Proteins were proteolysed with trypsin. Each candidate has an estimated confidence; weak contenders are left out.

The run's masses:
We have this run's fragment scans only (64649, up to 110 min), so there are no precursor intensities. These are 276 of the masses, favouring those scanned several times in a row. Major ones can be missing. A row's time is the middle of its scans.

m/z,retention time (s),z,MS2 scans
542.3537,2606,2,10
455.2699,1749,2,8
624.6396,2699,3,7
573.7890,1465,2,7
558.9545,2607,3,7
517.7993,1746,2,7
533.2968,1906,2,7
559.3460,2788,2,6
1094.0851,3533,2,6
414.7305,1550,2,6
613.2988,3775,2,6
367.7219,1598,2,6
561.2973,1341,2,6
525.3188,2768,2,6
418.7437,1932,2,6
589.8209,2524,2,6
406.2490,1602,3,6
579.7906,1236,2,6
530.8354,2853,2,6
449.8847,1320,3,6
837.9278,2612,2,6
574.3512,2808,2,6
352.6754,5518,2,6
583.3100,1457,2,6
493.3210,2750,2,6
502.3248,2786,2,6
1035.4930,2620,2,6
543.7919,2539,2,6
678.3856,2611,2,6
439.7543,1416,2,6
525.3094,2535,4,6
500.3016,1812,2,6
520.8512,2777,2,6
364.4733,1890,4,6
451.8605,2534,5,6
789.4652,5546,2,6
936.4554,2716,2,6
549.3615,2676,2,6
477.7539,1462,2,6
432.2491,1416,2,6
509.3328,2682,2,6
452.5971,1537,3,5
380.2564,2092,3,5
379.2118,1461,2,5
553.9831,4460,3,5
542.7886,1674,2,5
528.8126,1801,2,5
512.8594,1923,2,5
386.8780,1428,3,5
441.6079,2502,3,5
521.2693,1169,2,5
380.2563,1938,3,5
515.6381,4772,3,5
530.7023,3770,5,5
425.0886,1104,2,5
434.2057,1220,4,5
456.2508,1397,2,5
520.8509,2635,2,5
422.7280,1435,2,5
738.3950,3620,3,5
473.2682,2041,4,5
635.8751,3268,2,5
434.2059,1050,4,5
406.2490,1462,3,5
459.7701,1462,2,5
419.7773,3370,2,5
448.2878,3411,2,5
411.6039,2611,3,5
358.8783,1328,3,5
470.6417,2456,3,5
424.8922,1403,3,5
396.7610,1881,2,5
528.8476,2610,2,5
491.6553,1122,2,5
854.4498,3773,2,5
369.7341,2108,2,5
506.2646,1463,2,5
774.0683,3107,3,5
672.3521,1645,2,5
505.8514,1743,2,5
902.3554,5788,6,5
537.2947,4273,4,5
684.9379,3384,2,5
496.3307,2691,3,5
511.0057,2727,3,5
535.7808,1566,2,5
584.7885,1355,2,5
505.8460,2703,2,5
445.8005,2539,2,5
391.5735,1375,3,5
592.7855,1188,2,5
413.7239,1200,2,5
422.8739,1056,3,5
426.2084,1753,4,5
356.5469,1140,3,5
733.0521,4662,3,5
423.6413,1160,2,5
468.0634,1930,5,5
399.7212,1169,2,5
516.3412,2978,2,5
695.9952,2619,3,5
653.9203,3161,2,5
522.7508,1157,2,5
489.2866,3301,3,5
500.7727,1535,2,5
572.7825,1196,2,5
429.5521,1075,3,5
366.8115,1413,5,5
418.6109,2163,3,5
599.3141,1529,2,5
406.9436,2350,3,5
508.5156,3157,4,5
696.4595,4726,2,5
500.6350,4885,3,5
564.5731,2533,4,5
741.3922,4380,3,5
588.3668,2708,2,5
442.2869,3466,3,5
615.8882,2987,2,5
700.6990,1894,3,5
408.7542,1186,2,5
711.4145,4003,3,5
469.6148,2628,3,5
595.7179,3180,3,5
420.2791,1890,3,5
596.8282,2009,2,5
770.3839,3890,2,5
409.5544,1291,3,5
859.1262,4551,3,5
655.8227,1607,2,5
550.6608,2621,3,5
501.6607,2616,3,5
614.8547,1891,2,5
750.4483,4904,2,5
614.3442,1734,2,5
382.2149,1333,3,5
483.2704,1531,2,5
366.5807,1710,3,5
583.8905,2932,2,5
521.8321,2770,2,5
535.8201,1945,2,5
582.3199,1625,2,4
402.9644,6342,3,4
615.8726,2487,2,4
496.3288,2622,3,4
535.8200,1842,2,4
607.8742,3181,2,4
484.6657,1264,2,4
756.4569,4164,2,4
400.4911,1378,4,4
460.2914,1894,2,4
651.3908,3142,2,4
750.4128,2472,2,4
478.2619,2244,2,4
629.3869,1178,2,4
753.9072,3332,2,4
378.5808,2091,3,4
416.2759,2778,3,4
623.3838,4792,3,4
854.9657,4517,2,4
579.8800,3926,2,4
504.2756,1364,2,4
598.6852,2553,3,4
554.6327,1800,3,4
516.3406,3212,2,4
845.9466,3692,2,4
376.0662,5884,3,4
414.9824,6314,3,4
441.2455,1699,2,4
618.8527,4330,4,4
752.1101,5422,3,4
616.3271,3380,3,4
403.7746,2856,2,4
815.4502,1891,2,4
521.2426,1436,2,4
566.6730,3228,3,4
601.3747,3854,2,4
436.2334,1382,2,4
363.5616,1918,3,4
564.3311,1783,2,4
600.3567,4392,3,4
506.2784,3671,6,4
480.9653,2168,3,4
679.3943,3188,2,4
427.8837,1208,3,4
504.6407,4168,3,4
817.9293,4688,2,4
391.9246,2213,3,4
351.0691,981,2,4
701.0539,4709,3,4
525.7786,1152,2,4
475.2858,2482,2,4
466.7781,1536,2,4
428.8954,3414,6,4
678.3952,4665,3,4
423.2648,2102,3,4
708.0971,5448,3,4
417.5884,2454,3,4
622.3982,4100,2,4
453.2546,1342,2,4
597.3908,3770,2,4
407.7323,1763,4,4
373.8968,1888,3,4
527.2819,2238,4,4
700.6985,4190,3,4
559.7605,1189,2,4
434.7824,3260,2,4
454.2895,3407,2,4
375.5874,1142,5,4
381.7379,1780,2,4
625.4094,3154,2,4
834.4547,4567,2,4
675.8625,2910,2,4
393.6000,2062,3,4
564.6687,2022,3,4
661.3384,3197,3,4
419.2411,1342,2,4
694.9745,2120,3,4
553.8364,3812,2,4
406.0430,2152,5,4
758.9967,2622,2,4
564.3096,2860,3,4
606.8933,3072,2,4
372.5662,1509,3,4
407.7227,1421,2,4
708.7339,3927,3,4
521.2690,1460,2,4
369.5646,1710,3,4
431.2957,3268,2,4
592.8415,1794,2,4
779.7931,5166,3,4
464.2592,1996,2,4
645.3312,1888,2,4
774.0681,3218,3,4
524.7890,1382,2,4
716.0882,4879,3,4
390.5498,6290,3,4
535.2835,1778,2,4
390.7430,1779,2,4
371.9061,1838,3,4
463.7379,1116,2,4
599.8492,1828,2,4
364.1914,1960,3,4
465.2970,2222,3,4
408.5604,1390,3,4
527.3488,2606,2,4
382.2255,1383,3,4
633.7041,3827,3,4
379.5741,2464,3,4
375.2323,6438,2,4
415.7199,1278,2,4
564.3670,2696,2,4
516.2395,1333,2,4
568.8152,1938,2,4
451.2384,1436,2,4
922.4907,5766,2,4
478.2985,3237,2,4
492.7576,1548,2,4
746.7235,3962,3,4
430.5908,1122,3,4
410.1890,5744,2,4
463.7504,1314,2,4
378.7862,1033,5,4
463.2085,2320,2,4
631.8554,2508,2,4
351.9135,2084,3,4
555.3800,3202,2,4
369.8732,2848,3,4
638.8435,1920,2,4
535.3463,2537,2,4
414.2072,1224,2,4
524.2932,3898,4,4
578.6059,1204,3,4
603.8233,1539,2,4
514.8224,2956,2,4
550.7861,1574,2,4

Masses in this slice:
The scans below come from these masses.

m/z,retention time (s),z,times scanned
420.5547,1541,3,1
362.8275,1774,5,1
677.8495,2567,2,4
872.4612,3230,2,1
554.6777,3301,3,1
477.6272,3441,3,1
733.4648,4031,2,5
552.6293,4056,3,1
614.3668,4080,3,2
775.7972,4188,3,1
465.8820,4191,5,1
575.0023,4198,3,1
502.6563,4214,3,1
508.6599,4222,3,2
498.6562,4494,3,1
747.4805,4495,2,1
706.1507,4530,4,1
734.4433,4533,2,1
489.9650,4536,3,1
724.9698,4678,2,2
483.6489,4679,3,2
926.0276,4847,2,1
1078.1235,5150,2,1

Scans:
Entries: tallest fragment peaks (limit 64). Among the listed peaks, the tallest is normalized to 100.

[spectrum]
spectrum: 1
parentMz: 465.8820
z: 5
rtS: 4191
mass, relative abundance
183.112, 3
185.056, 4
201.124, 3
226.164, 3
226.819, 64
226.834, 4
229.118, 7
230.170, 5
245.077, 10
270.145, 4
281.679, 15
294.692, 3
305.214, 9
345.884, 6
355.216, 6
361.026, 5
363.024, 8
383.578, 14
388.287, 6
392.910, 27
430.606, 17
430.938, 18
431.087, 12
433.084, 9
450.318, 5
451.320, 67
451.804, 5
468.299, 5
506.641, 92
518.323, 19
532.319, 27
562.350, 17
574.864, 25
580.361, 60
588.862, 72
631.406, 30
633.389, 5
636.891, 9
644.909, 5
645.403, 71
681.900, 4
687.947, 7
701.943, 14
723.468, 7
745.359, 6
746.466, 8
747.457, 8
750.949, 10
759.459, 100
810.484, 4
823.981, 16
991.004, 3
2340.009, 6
Peptide call: [TMTpro]-RRPYSVILLDEVEK[TMTpro]
Confidence: near certain, 99%
Peak identities: 201.124 (int(LD-CO)) | 226.164 (y1 2+) | 229.118 (int(LD)) | 245.077 (int(DE)) | 281.679 (y2-H2O 2+) | 305.214 (whole tag) | 355.216 (b6 3+) | 392.910 (b7 3+) | 430.606 (b8 3+) | 430.938 (b8 3+ M+1) | 451.320 (y1) | 468.299 (b9 3+) | 506.641 (b10 3+) | 532.319 (b6 2+) | 562.350 (y2-H2O) | 580.361 (y2) | 588.862 (b7 2+) | 636.891 (b8-NH3 2+) | 645.403 (b8 2+) | 701.943 (b9 2+) | 750.949 (b10-NH3 2+) | 759.459 (b10 2+) | 823.981 (b11 2+)

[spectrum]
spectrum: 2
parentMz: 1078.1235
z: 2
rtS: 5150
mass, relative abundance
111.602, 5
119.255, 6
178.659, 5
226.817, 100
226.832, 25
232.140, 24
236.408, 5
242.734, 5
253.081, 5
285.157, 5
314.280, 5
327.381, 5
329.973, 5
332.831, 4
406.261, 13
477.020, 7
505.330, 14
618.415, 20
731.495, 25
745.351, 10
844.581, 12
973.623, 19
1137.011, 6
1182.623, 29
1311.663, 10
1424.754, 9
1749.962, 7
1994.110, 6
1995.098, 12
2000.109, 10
Peptide call: [TMTpro]-TVLILEPGALVNNVAN[Deamidated]GR
Confidence: very likely, 85%
Peak identities: 232.140 (y2) | 285.157 (int(NVA)) | 406.261 (b1) | 505.330 (b2) | 618.415 (b3) | 731.495 (b4) | 745.351 (y7) | 844.581 (b5) | 973.623 (b6) | 1182.623 (y12) | 1311.663 (y13) | 1424.754 (y14) | 1749.962 (y17)

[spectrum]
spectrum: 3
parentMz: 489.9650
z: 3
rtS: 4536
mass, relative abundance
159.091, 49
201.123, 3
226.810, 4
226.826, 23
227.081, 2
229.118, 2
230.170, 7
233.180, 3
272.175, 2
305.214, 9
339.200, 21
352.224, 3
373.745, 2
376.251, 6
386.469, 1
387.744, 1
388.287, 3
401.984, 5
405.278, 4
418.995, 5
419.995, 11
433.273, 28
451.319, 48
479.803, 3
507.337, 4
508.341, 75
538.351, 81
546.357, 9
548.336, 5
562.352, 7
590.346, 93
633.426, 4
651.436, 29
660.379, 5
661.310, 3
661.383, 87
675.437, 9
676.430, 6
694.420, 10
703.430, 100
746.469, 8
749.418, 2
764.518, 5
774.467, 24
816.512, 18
Peptide call: [TMTpro]-QLDLWGK[TMTpro]
Confidence: near certain, 99%
Peak identities: 159.091 (imm W) | 201.123 (int(LD-CO)) | 229.118 (int(LD)) | 305.214 (whole tag) | 339.200 (y3-NH3 2+) | 405.278 (a1) | 433.273 (b1) | 451.319 (y1) | 508.341 (y2) | 546.357 (b2) | 661.383 (b3) | 694.420 (y3) | 746.469 (a4) | 774.467 (b4)
Looks chimeric with: [TMTpro]-ADVLILSK[TMTpro], 3+, precursor 489.65. Ions: 538.351 (y2) | 590.346 (b3) | 651.436 (y3) | 703.430 (b4) | 764.518 (y4) | 816.512 (b5)

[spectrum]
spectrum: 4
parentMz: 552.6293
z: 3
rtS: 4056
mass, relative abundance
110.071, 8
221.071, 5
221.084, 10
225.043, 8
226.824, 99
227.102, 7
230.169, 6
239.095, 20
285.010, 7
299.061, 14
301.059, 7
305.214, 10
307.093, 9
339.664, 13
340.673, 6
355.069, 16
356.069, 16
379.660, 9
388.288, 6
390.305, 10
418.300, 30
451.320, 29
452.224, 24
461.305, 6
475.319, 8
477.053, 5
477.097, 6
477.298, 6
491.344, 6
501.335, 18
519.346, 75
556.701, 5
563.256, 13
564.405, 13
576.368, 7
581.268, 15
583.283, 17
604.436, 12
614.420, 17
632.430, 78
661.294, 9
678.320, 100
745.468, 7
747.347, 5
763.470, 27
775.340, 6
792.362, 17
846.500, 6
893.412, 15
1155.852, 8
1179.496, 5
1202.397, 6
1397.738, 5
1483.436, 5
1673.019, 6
Peptide call: [TMTpro]-LTLMTNPEYNR
Confidence: near certain, 99%
Peak identities: 227.102 (int(PE)) | 305.214 (whole tag) | 339.664 (y5 2+) | 390.305 (a1) | 418.300 (b1) | 452.224 (y3) | 501.335 (b2-H2O) | 519.346 (b2) | 563.256 (y4-H2O) | 581.268 (y4) | 604.436 (a3) | 614.420 (b3-H2O) | 632.430 (b3) | 661.294 (y5-NH3) | 678.320 (y5) | 763.470 (b4) | 775.340 (y6-NH3) | 792.362 (y6) | 846.500 (b5-H2O) | 893.412 (y7)

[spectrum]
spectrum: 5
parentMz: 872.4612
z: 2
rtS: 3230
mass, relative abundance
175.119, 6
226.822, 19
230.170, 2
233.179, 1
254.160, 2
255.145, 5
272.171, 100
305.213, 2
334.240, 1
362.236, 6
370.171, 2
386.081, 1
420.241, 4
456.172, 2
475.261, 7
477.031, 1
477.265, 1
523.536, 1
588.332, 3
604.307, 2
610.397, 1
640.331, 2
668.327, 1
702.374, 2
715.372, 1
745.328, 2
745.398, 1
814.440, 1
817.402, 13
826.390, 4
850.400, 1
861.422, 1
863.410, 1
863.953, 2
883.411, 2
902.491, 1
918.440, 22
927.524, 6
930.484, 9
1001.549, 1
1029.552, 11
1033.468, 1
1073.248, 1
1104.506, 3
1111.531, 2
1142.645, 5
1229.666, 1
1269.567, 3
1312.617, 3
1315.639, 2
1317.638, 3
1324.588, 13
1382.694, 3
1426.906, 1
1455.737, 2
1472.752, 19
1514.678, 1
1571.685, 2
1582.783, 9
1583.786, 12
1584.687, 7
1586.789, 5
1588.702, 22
Peptide call: [TMTpro]-GPENDIVLSQDPR
Confidence: near certain, 99%
Peak identities: 175.119 (y1) | 254.160 (y2-H2O) | 255.145 (y2-NH3) | 272.171 (y2) | 305.213 (whole tag) | 334.240 (a1) | 362.236 (b1) | 370.171 (y3-NH3) | 456.172 (int(PEND)) | 588.332 (b3) | 668.327 (int(PENDIV)) | 702.374 (b4) | 715.372 (y6) | 814.440 (y7) | 817.402 (b5) | 863.953 (precursor-NH3 2+) | 902.491 (a6) | 927.524 (y8) | 930.484 (b6) | 1029.552 (b7) | 1142.645 (b8) | 1229.666 (b9) | 1382.694 (y12) | 1455.737 (b11-NH3) | 1472.752 (b11)

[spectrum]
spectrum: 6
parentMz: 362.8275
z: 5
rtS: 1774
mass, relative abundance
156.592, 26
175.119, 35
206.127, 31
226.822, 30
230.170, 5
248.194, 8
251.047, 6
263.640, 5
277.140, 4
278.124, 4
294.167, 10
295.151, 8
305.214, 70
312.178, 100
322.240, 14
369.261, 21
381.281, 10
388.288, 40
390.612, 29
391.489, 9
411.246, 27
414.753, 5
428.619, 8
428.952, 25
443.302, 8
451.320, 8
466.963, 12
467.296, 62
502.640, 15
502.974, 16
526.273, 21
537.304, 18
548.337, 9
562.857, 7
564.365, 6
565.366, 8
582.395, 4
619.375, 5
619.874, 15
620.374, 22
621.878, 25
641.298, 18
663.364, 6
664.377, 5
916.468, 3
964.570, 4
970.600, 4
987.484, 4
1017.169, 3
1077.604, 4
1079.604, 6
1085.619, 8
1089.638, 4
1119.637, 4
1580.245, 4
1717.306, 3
Peptide call: [TMTpro]-K[TMTpro]K[TMTpro]DDVHR
Confidence: near certain, 99%
Peak identities: 156.592 (y2 2+) | 175.119 (y1) | 206.127 (y3 2+) | 263.640 (y4 2+) | 294.167 (y2-H2O) | 295.151 (y2-NH3) | 305.214 (whole tag) | 312.178 (y2) | 369.261 (b1 2+) | 390.612 (b2 3+) | 411.246 (y3) | 428.952 (b3 3+) | 467.296 (b4 3+) | 526.273 (y4) | 537.304 (y6 2+) | 548.337 (int(K[TMTpro]D)) | 641.298 (y5) | 663.364 (int(K[TMTpro]DD))

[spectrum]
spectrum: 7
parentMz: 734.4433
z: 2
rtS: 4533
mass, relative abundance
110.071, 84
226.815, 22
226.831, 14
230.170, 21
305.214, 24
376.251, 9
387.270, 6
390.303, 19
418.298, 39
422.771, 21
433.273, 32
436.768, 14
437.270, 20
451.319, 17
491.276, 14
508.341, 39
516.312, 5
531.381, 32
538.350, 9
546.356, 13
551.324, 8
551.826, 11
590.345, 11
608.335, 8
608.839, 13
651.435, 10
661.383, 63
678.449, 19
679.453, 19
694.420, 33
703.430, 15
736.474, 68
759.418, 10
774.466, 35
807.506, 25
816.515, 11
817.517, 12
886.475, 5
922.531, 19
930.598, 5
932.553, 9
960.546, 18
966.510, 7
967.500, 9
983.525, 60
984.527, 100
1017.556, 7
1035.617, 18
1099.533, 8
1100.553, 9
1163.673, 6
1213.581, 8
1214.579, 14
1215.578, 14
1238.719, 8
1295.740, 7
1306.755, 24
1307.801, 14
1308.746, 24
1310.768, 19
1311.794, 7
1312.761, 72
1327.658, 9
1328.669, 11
The same neutral mass as scan 3, at another charge and at about the same time. Shared peaks include scan 3's b1, b2, b3, b4, y1, y2 and y3.
Peptide call: [TMTpro]-QLDLWGK[TMTpro]
Confidence: near certain, 99%
Peak identities: 305.214 (whole tag) | 433.273 (b1) | 451.319 (y1) | 508.341 (y2) | 546.356 (b2) | 661.383 (b3) | 694.420 (y3) | 774.466 (b4) | 807.506 (y4) | 922.531 (y5) | 932.553 (a5) | 960.546 (b5) | 1035.617 (y6)
Looks chimeric with: [TMTpro]-ILFGHLDDPQNQELVR, 3+, precursor 733.40. Ions: 387.270 (y3) | 516.312 (y4) | 531.381 (b2) | 678.449 (b3) | 886.475 (y7) | 983.525 (y8) | 1213.581 (y10)

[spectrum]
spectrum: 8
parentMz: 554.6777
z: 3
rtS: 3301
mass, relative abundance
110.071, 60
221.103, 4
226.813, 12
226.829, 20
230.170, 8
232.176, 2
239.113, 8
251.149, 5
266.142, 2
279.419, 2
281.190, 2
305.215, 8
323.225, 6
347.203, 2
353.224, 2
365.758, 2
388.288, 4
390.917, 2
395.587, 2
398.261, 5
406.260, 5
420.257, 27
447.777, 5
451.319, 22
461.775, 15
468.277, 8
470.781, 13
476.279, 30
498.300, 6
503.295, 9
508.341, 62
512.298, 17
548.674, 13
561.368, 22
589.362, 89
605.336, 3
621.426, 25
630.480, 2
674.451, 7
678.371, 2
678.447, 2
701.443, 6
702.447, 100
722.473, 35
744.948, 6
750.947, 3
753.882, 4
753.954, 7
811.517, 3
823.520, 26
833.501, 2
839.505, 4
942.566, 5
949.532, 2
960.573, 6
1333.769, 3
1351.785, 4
Peptide call: [TMTpro]-NGIIHTTIGK[TMTpro]
Confidence: near certain, 99%
Peak identities: 110.071 (imm H) | 221.103 (int(HT-H2O)) | 239.113 (int(HT)) | 251.149 (int(IH)) | 305.215 (whole tag) | 353.224 (y4-NH3 2+) | 420.257 (b5 2+) | 451.319 (y1) | 461.775 (b6-H2O 2+) | 470.781 (b6 2+) | 476.279 (b2) | 508.341 (y2) | 512.298 (b7-H2O 2+) | 548.674 (precursor-H2O 3+) | 561.368 (a3) | 589.362 (b3) | 621.426 (y3) | 674.451 (a4) | 702.447 (b4) | 722.473 (y4) | 823.520 (y5) | 839.505 (b5) | 942.566 (y6-H2O) | 960.573 (y6)

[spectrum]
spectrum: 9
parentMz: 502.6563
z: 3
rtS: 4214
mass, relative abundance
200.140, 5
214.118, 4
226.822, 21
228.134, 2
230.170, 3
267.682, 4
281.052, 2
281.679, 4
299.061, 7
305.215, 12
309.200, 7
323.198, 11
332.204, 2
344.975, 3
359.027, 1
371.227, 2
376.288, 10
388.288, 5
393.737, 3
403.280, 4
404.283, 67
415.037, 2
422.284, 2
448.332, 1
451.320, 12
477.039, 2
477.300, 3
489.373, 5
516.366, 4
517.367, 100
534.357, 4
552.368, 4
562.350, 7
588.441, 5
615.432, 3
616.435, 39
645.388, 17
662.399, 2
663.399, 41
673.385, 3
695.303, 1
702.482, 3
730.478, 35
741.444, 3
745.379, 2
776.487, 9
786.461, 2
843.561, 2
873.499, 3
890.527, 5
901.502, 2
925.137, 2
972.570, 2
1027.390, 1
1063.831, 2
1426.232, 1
Peptide call: [TMTpro]-VIVNLET[Dehydrated]K[TMTpro]
Confidence: likely, 65%
Other candidates: [TMTpro]-VIVNLE[Dehydrated]TK[TMTpro] (long shot, 20%)
The doubt is over which residue is modified.
Peak identities (top candidate): 200.140 (int(NL-CO)) | 214.118 (int(VN)) | 228.134 (int(NL)) | 267.682 (y2 2+) | 305.215 (whole tag) | 323.198 (y3-H2O 2+) | 332.204 (y3 2+) | 376.288 (a1) | 404.283 (b1) | 451.320 (y1) | 489.373 (a2) | 517.367 (b2) | 534.357 (y2) | 588.441 (a3) | 616.435 (b3) | 645.388 (y3-H2O) | 663.399 (y3) | 702.482 (a4) | 730.478 (b4) | 776.487 (y4) | 843.561 (b5) | 873.499 (y5-NH3) | 890.527 (y5) | 972.570 (y6-NH3)

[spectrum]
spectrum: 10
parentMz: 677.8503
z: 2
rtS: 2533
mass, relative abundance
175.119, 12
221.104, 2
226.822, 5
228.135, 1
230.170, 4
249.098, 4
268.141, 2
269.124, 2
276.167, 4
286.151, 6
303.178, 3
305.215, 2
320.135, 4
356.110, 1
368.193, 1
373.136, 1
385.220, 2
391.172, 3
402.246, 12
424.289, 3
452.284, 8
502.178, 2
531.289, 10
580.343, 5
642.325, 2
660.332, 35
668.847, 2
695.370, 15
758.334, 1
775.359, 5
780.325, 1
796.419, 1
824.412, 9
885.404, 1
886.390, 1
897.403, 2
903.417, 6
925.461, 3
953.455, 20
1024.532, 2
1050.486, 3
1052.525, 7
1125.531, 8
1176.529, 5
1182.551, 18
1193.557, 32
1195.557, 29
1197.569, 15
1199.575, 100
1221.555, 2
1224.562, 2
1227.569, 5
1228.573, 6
Peptide call: [TMTpro]-FQDEEVQR
Confidence: near certain, 99%
Peak identities: 175.119 (y1) | 286.151 (y2-NH3) | 303.178 (y2) | 305.215 (whole tag) | 373.136 (int(QDE)) | 385.220 (y3-NH3) | 402.246 (y3) | 424.289 (a1) | 452.284 (b1) | 502.178 (int(QDEE)) | 531.289 (y4) | 580.343 (b2) | 642.325 (y5-H2O) | 660.332 (y5) | 668.847 (precursor-H2O 2+) | 695.370 (b3) | 758.334 (y6-NH3) | 775.359 (y6) | 796.419 (a4) | 824.412 (b4) | 885.404 (y7-H2O) | 886.390 (y7-NH3) | 903.417 (y7) | 925.461 (a5) | 953.455 (b5) | 1024.532 (a6) | 1052.525 (b6)

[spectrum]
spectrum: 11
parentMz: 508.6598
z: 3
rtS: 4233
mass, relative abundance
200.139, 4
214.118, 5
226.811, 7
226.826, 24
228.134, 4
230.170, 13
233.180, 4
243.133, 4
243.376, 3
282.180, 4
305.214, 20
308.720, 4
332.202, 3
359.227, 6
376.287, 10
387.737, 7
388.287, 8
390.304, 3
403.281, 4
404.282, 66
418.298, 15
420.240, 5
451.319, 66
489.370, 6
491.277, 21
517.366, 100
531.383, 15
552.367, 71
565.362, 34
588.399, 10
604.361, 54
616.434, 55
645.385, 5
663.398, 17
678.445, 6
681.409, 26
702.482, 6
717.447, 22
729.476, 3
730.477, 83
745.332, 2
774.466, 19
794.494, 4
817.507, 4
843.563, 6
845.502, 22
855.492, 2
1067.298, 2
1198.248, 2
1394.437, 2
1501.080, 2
Peptide call: [TMTpro]-VIVNLETK[TMTpro]
Confidence: near certain, 99%
Peak identities: 200.139 (int(NL-CO)) | 214.118 (int(VN)) | 228.134 (int(NL)) | 243.133 (int(LE)) | 305.214 (whole tag) | 332.202 (y3-H2O 2+) | 376.287 (a1) | 404.282 (b1) | 451.319 (y1) | 489.370 (a2) | 517.366 (b2) | 552.367 (y2) | 616.434 (b3) | 663.398 (y3-H2O) | 681.409 (y3) | 702.482 (a4) | 730.477 (b4) | 794.494 (y4) | 843.563 (b5)

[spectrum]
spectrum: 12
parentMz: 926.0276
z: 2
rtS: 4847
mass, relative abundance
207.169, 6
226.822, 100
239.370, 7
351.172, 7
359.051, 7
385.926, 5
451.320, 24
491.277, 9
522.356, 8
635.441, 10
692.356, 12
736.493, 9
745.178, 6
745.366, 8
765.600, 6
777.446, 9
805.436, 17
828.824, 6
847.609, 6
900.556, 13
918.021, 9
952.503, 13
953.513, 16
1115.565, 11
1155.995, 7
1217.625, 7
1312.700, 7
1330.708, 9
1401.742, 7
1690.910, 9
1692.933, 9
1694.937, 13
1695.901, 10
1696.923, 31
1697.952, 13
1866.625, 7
Peptide call: [TMTpro]-GESNLFYTLAK[TMTpro]
Confidence: near certain, 99%
Peak identities: 451.320 (y1) | 491.277 (b2) | 522.356 (y2) | 635.441 (y3) | 692.356 (b4) | 736.493 (y4) | 777.446 (a5) | 805.436 (b5) | 952.503 (b6) | 953.513 (b6 M+1) | 1115.565 (b7)

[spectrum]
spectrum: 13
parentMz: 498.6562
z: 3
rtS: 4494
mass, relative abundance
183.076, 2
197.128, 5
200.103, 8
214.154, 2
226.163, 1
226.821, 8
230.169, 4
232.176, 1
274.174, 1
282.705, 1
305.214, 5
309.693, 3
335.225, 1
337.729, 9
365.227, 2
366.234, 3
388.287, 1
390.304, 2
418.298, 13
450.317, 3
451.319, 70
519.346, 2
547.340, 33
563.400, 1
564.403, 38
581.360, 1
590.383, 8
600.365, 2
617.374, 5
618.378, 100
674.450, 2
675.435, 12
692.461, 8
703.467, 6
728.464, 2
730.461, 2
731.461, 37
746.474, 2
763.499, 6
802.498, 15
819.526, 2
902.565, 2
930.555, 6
Peptide call: [TMTpro]-LEAIAQIK[TMTpro]
Confidence: near certain, 99%
Peak identities: 200.103 (int(AQ)) | 226.163 (y1 2+) | 282.705 (y2 2+) | 305.214 (whole tag) | 390.304 (a1) | 418.298 (b1) | 451.319 (y1) | 519.346 (a2) | 547.340 (b2) | 564.403 (y2) | 590.383 (a3) | 600.365 (b3-H2O) | 618.378 (b3) | 674.450 (y3-H2O) | 675.435 (y3-NH3) | 692.461 (y3) | 703.467 (a4) | 731.461 (b4) | 746.474 (y4-NH3) | 763.499 (y4) | 802.498 (b5) | 902.565 (a6) | 930.555 (b6)

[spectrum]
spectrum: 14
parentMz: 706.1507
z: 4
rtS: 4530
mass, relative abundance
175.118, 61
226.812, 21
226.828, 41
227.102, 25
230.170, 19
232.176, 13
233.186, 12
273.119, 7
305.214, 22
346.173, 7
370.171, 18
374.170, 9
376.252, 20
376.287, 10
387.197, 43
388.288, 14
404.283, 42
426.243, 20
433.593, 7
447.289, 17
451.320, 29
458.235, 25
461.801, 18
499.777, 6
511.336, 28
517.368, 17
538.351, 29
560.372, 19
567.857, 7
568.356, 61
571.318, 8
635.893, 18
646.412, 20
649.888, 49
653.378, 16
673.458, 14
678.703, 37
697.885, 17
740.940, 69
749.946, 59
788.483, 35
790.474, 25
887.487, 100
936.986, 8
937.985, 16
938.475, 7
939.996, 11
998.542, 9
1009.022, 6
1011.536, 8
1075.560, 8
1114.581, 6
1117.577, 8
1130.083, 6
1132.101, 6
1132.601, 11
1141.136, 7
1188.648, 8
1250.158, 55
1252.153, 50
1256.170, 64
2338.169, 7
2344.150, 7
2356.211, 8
Peptide call: [TMTpro]-GK[TMTpro]GAVNYLSVPEFPTDSK[TMTpro]
Confidence: near certain, 99%
Peak identities: 305.214 (whole tag) | 346.173 (int(FPT)) | 374.170 (int(PEF)) | 426.243 (y5 2+) | 451.320 (y1) | 461.801 (b4 2+) | 499.777 (y6 2+) | 511.336 (b5 2+) | 538.351 (y2) | 568.356 (b6 2+) | 649.888 (b7 2+) | 653.378 (y3) | 740.940 (b9-H2O 2+) | 749.946 (b9 2+) | 790.474 (b10-H2O 2+) | 998.542 (y6)

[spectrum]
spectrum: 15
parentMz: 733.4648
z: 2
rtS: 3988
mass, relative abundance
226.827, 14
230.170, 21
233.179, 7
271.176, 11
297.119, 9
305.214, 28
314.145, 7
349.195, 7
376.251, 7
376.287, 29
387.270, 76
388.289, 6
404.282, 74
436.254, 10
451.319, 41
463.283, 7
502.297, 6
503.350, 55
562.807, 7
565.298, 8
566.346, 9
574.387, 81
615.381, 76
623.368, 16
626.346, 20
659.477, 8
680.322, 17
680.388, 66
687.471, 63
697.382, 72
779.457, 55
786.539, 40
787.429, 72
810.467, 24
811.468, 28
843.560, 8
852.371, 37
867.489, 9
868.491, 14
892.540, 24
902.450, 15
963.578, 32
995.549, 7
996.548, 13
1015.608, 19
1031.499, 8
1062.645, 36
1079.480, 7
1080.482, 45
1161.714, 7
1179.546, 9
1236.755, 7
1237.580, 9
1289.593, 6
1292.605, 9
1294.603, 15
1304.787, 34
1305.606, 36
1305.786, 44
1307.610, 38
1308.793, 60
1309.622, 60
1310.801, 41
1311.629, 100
Peptide call: [TMTpro]-VVAIVGGDK[TMTpro]
Confidence: near certain, 99%
Peak identities: 305.214 (whole tag) | 376.287 (a1) | 404.282 (b1) | 451.319 (y1) | 503.350 (b2) | 566.346 (y2) | 574.387 (b3) | 623.368 (y3) | 659.477 (a4) | 680.388 (y4) | 687.471 (b4) | 779.457 (y5) | 786.539 (b5) | 843.560 (b6) | 892.540 (y6) | 963.578 (y7) | 1015.608 (b8) | 1062.645 (y8)
Looks chimeric with: [TMTpro]-MEDGDLDVLR, 2+, precursor 733.88. Ions: 387.270 (y3) | 502.297 (y4) | 565.298 (b2) | 615.381 (y5) | 680.322 (b3) | 787.429 (y7) | 852.371 (b5) | 902.450 (y8) | 1031.499 (y9) | 1080.482 (b7) | 1179.546 (b8)

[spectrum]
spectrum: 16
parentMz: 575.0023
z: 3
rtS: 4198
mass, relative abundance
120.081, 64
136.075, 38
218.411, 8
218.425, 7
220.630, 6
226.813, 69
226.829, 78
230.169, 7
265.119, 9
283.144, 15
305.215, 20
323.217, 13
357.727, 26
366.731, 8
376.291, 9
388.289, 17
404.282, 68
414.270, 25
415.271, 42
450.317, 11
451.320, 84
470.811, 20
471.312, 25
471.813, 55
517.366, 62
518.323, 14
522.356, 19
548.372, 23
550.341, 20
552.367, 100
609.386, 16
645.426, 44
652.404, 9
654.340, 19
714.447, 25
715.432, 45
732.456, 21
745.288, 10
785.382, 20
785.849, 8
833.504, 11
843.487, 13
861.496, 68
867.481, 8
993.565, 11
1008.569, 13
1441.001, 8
Peptide call: [TMTpro]-VLQSEFYTK[TMTpro]
Confidence: near certain, 99%
Peak identities: 120.081 (imm F) | 136.075 (imm Y) | 265.119 (int(YT)) | 305.215 (whole tag) | 376.291 (a1) | 404.282 (b1) | 451.320 (y1) | 517.366 (b2) | 552.367 (y2) | 645.426 (b3) | 714.447 (b4-H2O) | 715.432 (y3) | 732.456 (b4) | 833.504 (a5) | 843.487 (b5-H2O) | 861.496 (b5) | 1008.569 (b6)

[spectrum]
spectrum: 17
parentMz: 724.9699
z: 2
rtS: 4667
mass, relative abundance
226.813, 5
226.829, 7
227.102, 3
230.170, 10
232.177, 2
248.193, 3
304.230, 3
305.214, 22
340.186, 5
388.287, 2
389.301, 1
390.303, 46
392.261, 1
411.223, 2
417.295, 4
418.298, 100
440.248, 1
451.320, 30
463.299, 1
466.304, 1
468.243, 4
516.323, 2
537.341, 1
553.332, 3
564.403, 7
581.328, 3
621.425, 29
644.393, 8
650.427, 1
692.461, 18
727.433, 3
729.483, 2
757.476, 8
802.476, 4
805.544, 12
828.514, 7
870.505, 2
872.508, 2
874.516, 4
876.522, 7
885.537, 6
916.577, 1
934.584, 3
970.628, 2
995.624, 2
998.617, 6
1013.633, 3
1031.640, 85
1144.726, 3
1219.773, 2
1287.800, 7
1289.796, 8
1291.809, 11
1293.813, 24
Peptide call: [TMTpro]-IPELAGIK[TMTpro]
Confidence: near certain, 99%
Peak identities: 227.102 (int(PE)) | 305.214 (whole tag) | 340.186 (int(PEL)) | 390.303 (a1) | 411.223 (int(PELA)) | 418.298 (b1) | 451.320 (y1) | 468.243 (int(PELAG)) | 516.323 (y7 2+) | 564.403 (y2) | 581.328 (int(PELAGI)) | 621.425 (y3) | 644.393 (b3) | 692.461 (y4) | 729.483 (a4) | 757.476 (b4) | 805.544 (y5) | 828.514 (b5) | 885.537 (b6) | 916.577 (y6-H2O) | 934.584 (y6) | 970.628 (a7) | 998.617 (b7) | 1013.633 (y7-H2O) | 1031.640 (y7)

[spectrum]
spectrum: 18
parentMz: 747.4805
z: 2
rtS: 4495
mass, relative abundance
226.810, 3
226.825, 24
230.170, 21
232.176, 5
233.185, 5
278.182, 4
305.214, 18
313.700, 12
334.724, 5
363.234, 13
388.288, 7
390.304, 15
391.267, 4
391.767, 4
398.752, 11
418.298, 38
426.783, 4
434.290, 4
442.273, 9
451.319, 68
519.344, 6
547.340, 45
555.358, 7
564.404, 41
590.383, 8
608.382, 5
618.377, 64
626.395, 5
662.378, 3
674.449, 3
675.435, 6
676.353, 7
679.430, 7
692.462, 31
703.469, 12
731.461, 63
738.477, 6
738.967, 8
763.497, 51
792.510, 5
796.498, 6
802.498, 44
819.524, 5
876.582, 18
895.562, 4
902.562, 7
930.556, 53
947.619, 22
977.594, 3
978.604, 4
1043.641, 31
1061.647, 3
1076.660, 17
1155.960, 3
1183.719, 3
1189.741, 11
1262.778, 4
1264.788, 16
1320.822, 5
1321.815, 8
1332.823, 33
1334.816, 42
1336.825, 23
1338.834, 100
The same neutral mass as scan 13, at another charge and at about the same time. Recurring here: that scan's b3, b4, b5, b6, y1, y2, y3 and y4.
Peptide call: [TMTpro]-LEAIAQIK[TMTpro]
Confidence: near certain, 99%
Peak identities: 305.214 (whole tag) | 390.304 (a1) | 418.298 (b1) | 434.290 (y1-NH3) | 451.319 (y1) | 519.344 (a2) | 547.340 (b2) | 564.404 (y2) | 590.383 (a3) | 618.377 (b3) | 674.449 (y3-H2O) | 675.435 (y3-NH3) | 692.462 (y3) | 703.469 (a4) | 731.461 (b4) | 738.477 (precursor-H2O 2+) | 738.967 (precursor-NH3 2+) | 763.497 (y4) | 802.498 (b5) | 876.582 (y5) | 902.562 (a6) | 930.556 (b6) | 947.619 (y6) | 1043.641 (b7) | 1076.660 (y7)
Looks chimeric with: [TMTpro]-HLAVAVTPVAGQLDLK[TMTpro], 3+, precursor 747.46. Ions: 555.358 (b2) | 626.395 (b3) | 679.430 (y3) | 792.510 (y4) | 796.498 (b5) | 895.562 (b6) | 977.594 (y6)

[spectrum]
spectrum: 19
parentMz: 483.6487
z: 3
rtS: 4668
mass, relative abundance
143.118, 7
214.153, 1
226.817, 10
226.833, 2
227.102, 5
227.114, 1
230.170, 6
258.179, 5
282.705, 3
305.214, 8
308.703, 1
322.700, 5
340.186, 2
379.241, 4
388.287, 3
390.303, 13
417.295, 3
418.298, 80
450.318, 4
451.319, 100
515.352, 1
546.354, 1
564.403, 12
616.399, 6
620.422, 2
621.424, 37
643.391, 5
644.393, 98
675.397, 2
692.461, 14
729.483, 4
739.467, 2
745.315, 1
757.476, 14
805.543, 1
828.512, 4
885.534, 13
The same neutral mass as scan 17, in a different charge state and at about the same time. The peaks in common include that scan's b4, b5, b6, y1, y2, y3, y4 and y5.
Peptide call: [TMTpro]-IPELAGIK[TMTpro]
Confidence: near certain, 99%
Peak identities: 227.102 (int(PE)) | 282.705 (y2 2+) | 305.214 (whole tag) | 340.186 (int(PEL)) | 390.303 (a1) | 418.298 (b1) | 451.319 (y1) | 515.352 (b2) | 564.403 (y2) | 616.399 (a3) | 621.424 (y3) | 644.393 (b3) | 692.461 (y4) | 729.483 (a4) | 739.467 (b4-H2O) | 757.476 (b4) | 805.543 (y5) | 828.512 (b5) | 885.534 (b6)

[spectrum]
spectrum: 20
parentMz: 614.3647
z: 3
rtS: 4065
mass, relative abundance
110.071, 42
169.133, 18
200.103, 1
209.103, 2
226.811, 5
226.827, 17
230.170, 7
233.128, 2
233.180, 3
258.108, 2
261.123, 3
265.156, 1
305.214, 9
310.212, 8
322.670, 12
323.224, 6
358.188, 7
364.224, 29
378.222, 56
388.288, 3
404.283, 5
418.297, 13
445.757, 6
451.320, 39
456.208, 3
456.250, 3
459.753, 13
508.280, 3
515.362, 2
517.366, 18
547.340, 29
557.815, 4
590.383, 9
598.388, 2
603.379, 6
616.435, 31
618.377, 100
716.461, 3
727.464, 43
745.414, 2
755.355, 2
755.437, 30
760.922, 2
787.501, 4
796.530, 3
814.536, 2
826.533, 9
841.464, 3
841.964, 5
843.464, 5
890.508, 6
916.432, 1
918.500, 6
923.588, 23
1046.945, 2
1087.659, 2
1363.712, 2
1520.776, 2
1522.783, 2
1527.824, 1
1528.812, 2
Peptide call: [TMTpro]-LEAHYPVLYK[TMTpro]
Confidence: near certain, 99%
Peak identities: 110.071 (imm H) | 209.103 (int(AH)) | 233.128 (int(YP-CO)) | 261.123 (int(YP)) | 305.214 (whole tag) | 310.212 (int(PVL)) | 378.222 (b4 2+) | 418.297 (b1) | 451.320 (y1) | 459.753 (b5 2+) | 508.280 (b6 2+) | 547.340 (b2) | 557.815 (b7 2+) | 590.383 (a3) | 618.377 (b3) | 727.464 (y3) | 755.437 (b4) | 826.533 (y4) | 890.508 (a5) | 918.500 (b5) | 923.588 (y5)

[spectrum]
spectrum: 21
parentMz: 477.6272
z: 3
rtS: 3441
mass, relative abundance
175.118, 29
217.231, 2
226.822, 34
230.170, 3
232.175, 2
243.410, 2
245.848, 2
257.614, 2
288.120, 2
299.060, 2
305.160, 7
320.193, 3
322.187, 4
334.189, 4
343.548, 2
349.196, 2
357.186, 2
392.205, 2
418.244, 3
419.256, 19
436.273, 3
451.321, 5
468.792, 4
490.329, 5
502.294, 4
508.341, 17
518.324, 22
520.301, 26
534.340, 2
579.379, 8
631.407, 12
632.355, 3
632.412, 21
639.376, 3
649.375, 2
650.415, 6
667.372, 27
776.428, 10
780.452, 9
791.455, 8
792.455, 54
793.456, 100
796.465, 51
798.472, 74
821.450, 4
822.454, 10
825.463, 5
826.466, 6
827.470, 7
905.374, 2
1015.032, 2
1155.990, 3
Peptide call: [TMTpro]-NTFIAAGK[TMTpro] with an M+1 precursor
Confidence: near certain, 99%
Peak identities: 419.256 (b1) | 451.321 (y1) | 490.329 (y2-H2O) | 502.294 (b2-H2O) | 508.341 (y2) | 520.301 (b2) | 579.379 (y3) | 639.376 (a3) | 650.415 (y4) | 667.372 (b3) | 780.452 (b4)

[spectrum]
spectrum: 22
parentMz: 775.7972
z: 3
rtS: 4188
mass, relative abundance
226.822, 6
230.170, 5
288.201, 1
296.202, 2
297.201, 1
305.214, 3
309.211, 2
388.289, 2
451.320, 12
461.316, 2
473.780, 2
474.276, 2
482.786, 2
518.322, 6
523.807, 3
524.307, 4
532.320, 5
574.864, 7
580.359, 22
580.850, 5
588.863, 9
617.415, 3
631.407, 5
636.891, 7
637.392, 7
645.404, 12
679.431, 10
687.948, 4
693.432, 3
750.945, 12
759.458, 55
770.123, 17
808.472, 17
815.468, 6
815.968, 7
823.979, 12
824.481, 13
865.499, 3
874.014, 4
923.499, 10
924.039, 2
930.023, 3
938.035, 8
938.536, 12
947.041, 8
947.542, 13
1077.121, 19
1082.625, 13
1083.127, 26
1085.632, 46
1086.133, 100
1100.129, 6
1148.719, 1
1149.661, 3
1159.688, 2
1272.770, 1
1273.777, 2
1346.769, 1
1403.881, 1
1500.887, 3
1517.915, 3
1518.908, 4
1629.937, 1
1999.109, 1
Same neutral mass as scan 1, at another charge and at about the same time. Recurring here: that scan's b6 2+, b7 2+, b8 2+, b10 2+, b11 2+, y1 and y2.
Peptide call: [TMTpro]-RRPYSVILLDEVEK[TMTpro]
Confidence: near certain, 99%
Peak identities: 305.214 (whole tag) | 309.211 (b2 2+) | 451.320 (y1) | 461.316 (b1) | 473.780 (b5-H2O 2+) | 474.276 (b5-NH3 2+) | 482.786 (b5 2+) | 523.807 (b6-NH3 2+) | 524.307 (b6-NH3 2+ M+1) | 532.320 (b6 2+) | 580.359 (y2) | 588.863 (b7 2+) | 617.415 (b2) | 636.891 (b8-NH3 2+) | 637.392 (b8-NH3 2+ M+1) | 645.404 (b8 2+) | 679.431 (y3) | 693.432 (b9-NH3 2+) | 750.945 (b10-NH3 2+) | 759.458 (b10 2+) | 770.123 (precursor-NH3 3+) | 808.472 (y4) | 815.468 (b11-NH3 2+) | 815.968 (b11-NH3 2+ M+1) | 823.979 (b11 2+) | 824.481 (b11 2+ M+1) | 923.499 (y5) | 924.039 (y13-H2O 2+) | 938.035 (b13 2+) | 938.536 (b13 2+ M+1) | 947.542 (b5-NH3) | 1149.661 (y7) | 1159.688 (b7-NH3) | 1272.770 (b8-NH3) | 1273.777 (b8-NH3 M+1) | 1500.887 (b10-NH3) | 1517.915 (b10) | 1518.908 (b10 M+1) | 1629.937 (b11-NH3)

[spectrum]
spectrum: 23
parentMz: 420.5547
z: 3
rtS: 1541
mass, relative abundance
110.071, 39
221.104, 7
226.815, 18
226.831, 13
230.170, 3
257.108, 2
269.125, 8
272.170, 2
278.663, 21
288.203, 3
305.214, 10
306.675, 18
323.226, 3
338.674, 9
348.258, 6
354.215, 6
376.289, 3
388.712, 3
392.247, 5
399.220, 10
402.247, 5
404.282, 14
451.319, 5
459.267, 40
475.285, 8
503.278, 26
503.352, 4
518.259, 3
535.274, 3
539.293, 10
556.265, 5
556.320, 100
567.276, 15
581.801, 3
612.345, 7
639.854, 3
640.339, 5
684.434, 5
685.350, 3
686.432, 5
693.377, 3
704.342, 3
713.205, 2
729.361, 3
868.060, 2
Peptide call: [TMTpro]-DM[Oxidation]HPGNLR
Confidence: near certain, 99%
Peak identities: 110.071 (imm H) | 269.125 (int(PGN)) | 278.663 (y5 2+) | 288.203 (y2) | 305.214 (whole tag) | 392.247 (a1) | 399.220 (precursor-CH4SO 3+) | 402.247 (y3) | 459.267 (y4) | 503.278 (b2-CH4SO) | 539.293 (y5-NH3) | 556.320 (y5) | 567.276 (b2) | 640.339 (b3-CH4SO) | 693.377 (y6) | 704.342 (b3)

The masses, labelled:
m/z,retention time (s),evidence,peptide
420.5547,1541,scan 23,[TMTpro]-DM[Oxidation]HPGNLR
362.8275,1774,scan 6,[TMTpro]-K[TMTpro]K[TMTpro]DDVHR
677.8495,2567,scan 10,[TMTpro]-FQDEEVQR
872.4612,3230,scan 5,[TMTpro]-GPENDIVLSQDPR
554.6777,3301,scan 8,[TMTpro]-NGIIHTTIGK[TMTpro]
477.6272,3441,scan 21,[TMTpro]-NTFIAAGK[TMTpro] with an M+1 precursor
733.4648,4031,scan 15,[TMTpro]-VVAIVGGDK[TMTpro]
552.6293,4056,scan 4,[TMTpro]-LTLMTNPEYNR
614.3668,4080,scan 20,[TMTpro]-LEAHYPVLYK[TMTpro]
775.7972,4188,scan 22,[TMTpro]-RRPYSVILLDEVEK[TMTpro]
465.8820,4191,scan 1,[TMTpro]-RRPYSVILLDEVEK[TMTpro]
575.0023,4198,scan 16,[TMTpro]-VLQSEFYTK[TMTpro]
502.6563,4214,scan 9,[TMTpro]-VIVNLET[Dehydrated]K[TMTpro] (site uncertain)
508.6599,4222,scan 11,[TMTpro]-VIVNLETK[TMTpro]
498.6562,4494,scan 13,[TMTpro]-LEAIAQIK[TMTpro]
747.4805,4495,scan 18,[TMTpro]-LEAIAQIK[TMTpro]
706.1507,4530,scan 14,[TMTpro]-GK[TMTpro]GAVNYLSVPEFPTDSK[TMTpro]
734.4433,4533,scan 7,[TMTpro]-QLDLWGK[TMTpro]
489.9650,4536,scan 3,[TMTpro]-QLDLWGK[TMTpro]
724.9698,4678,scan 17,[TMTpro]-IPELAGIK[TMTpro]
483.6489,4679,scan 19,[TMTpro]-IPELAGIK[TMTpro]
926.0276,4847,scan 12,[TMTpro]-GESNLFYTLAK[TMTpro]
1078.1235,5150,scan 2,[TMTpro]-TVLILEPGALVNNVAN[Deamidated]GR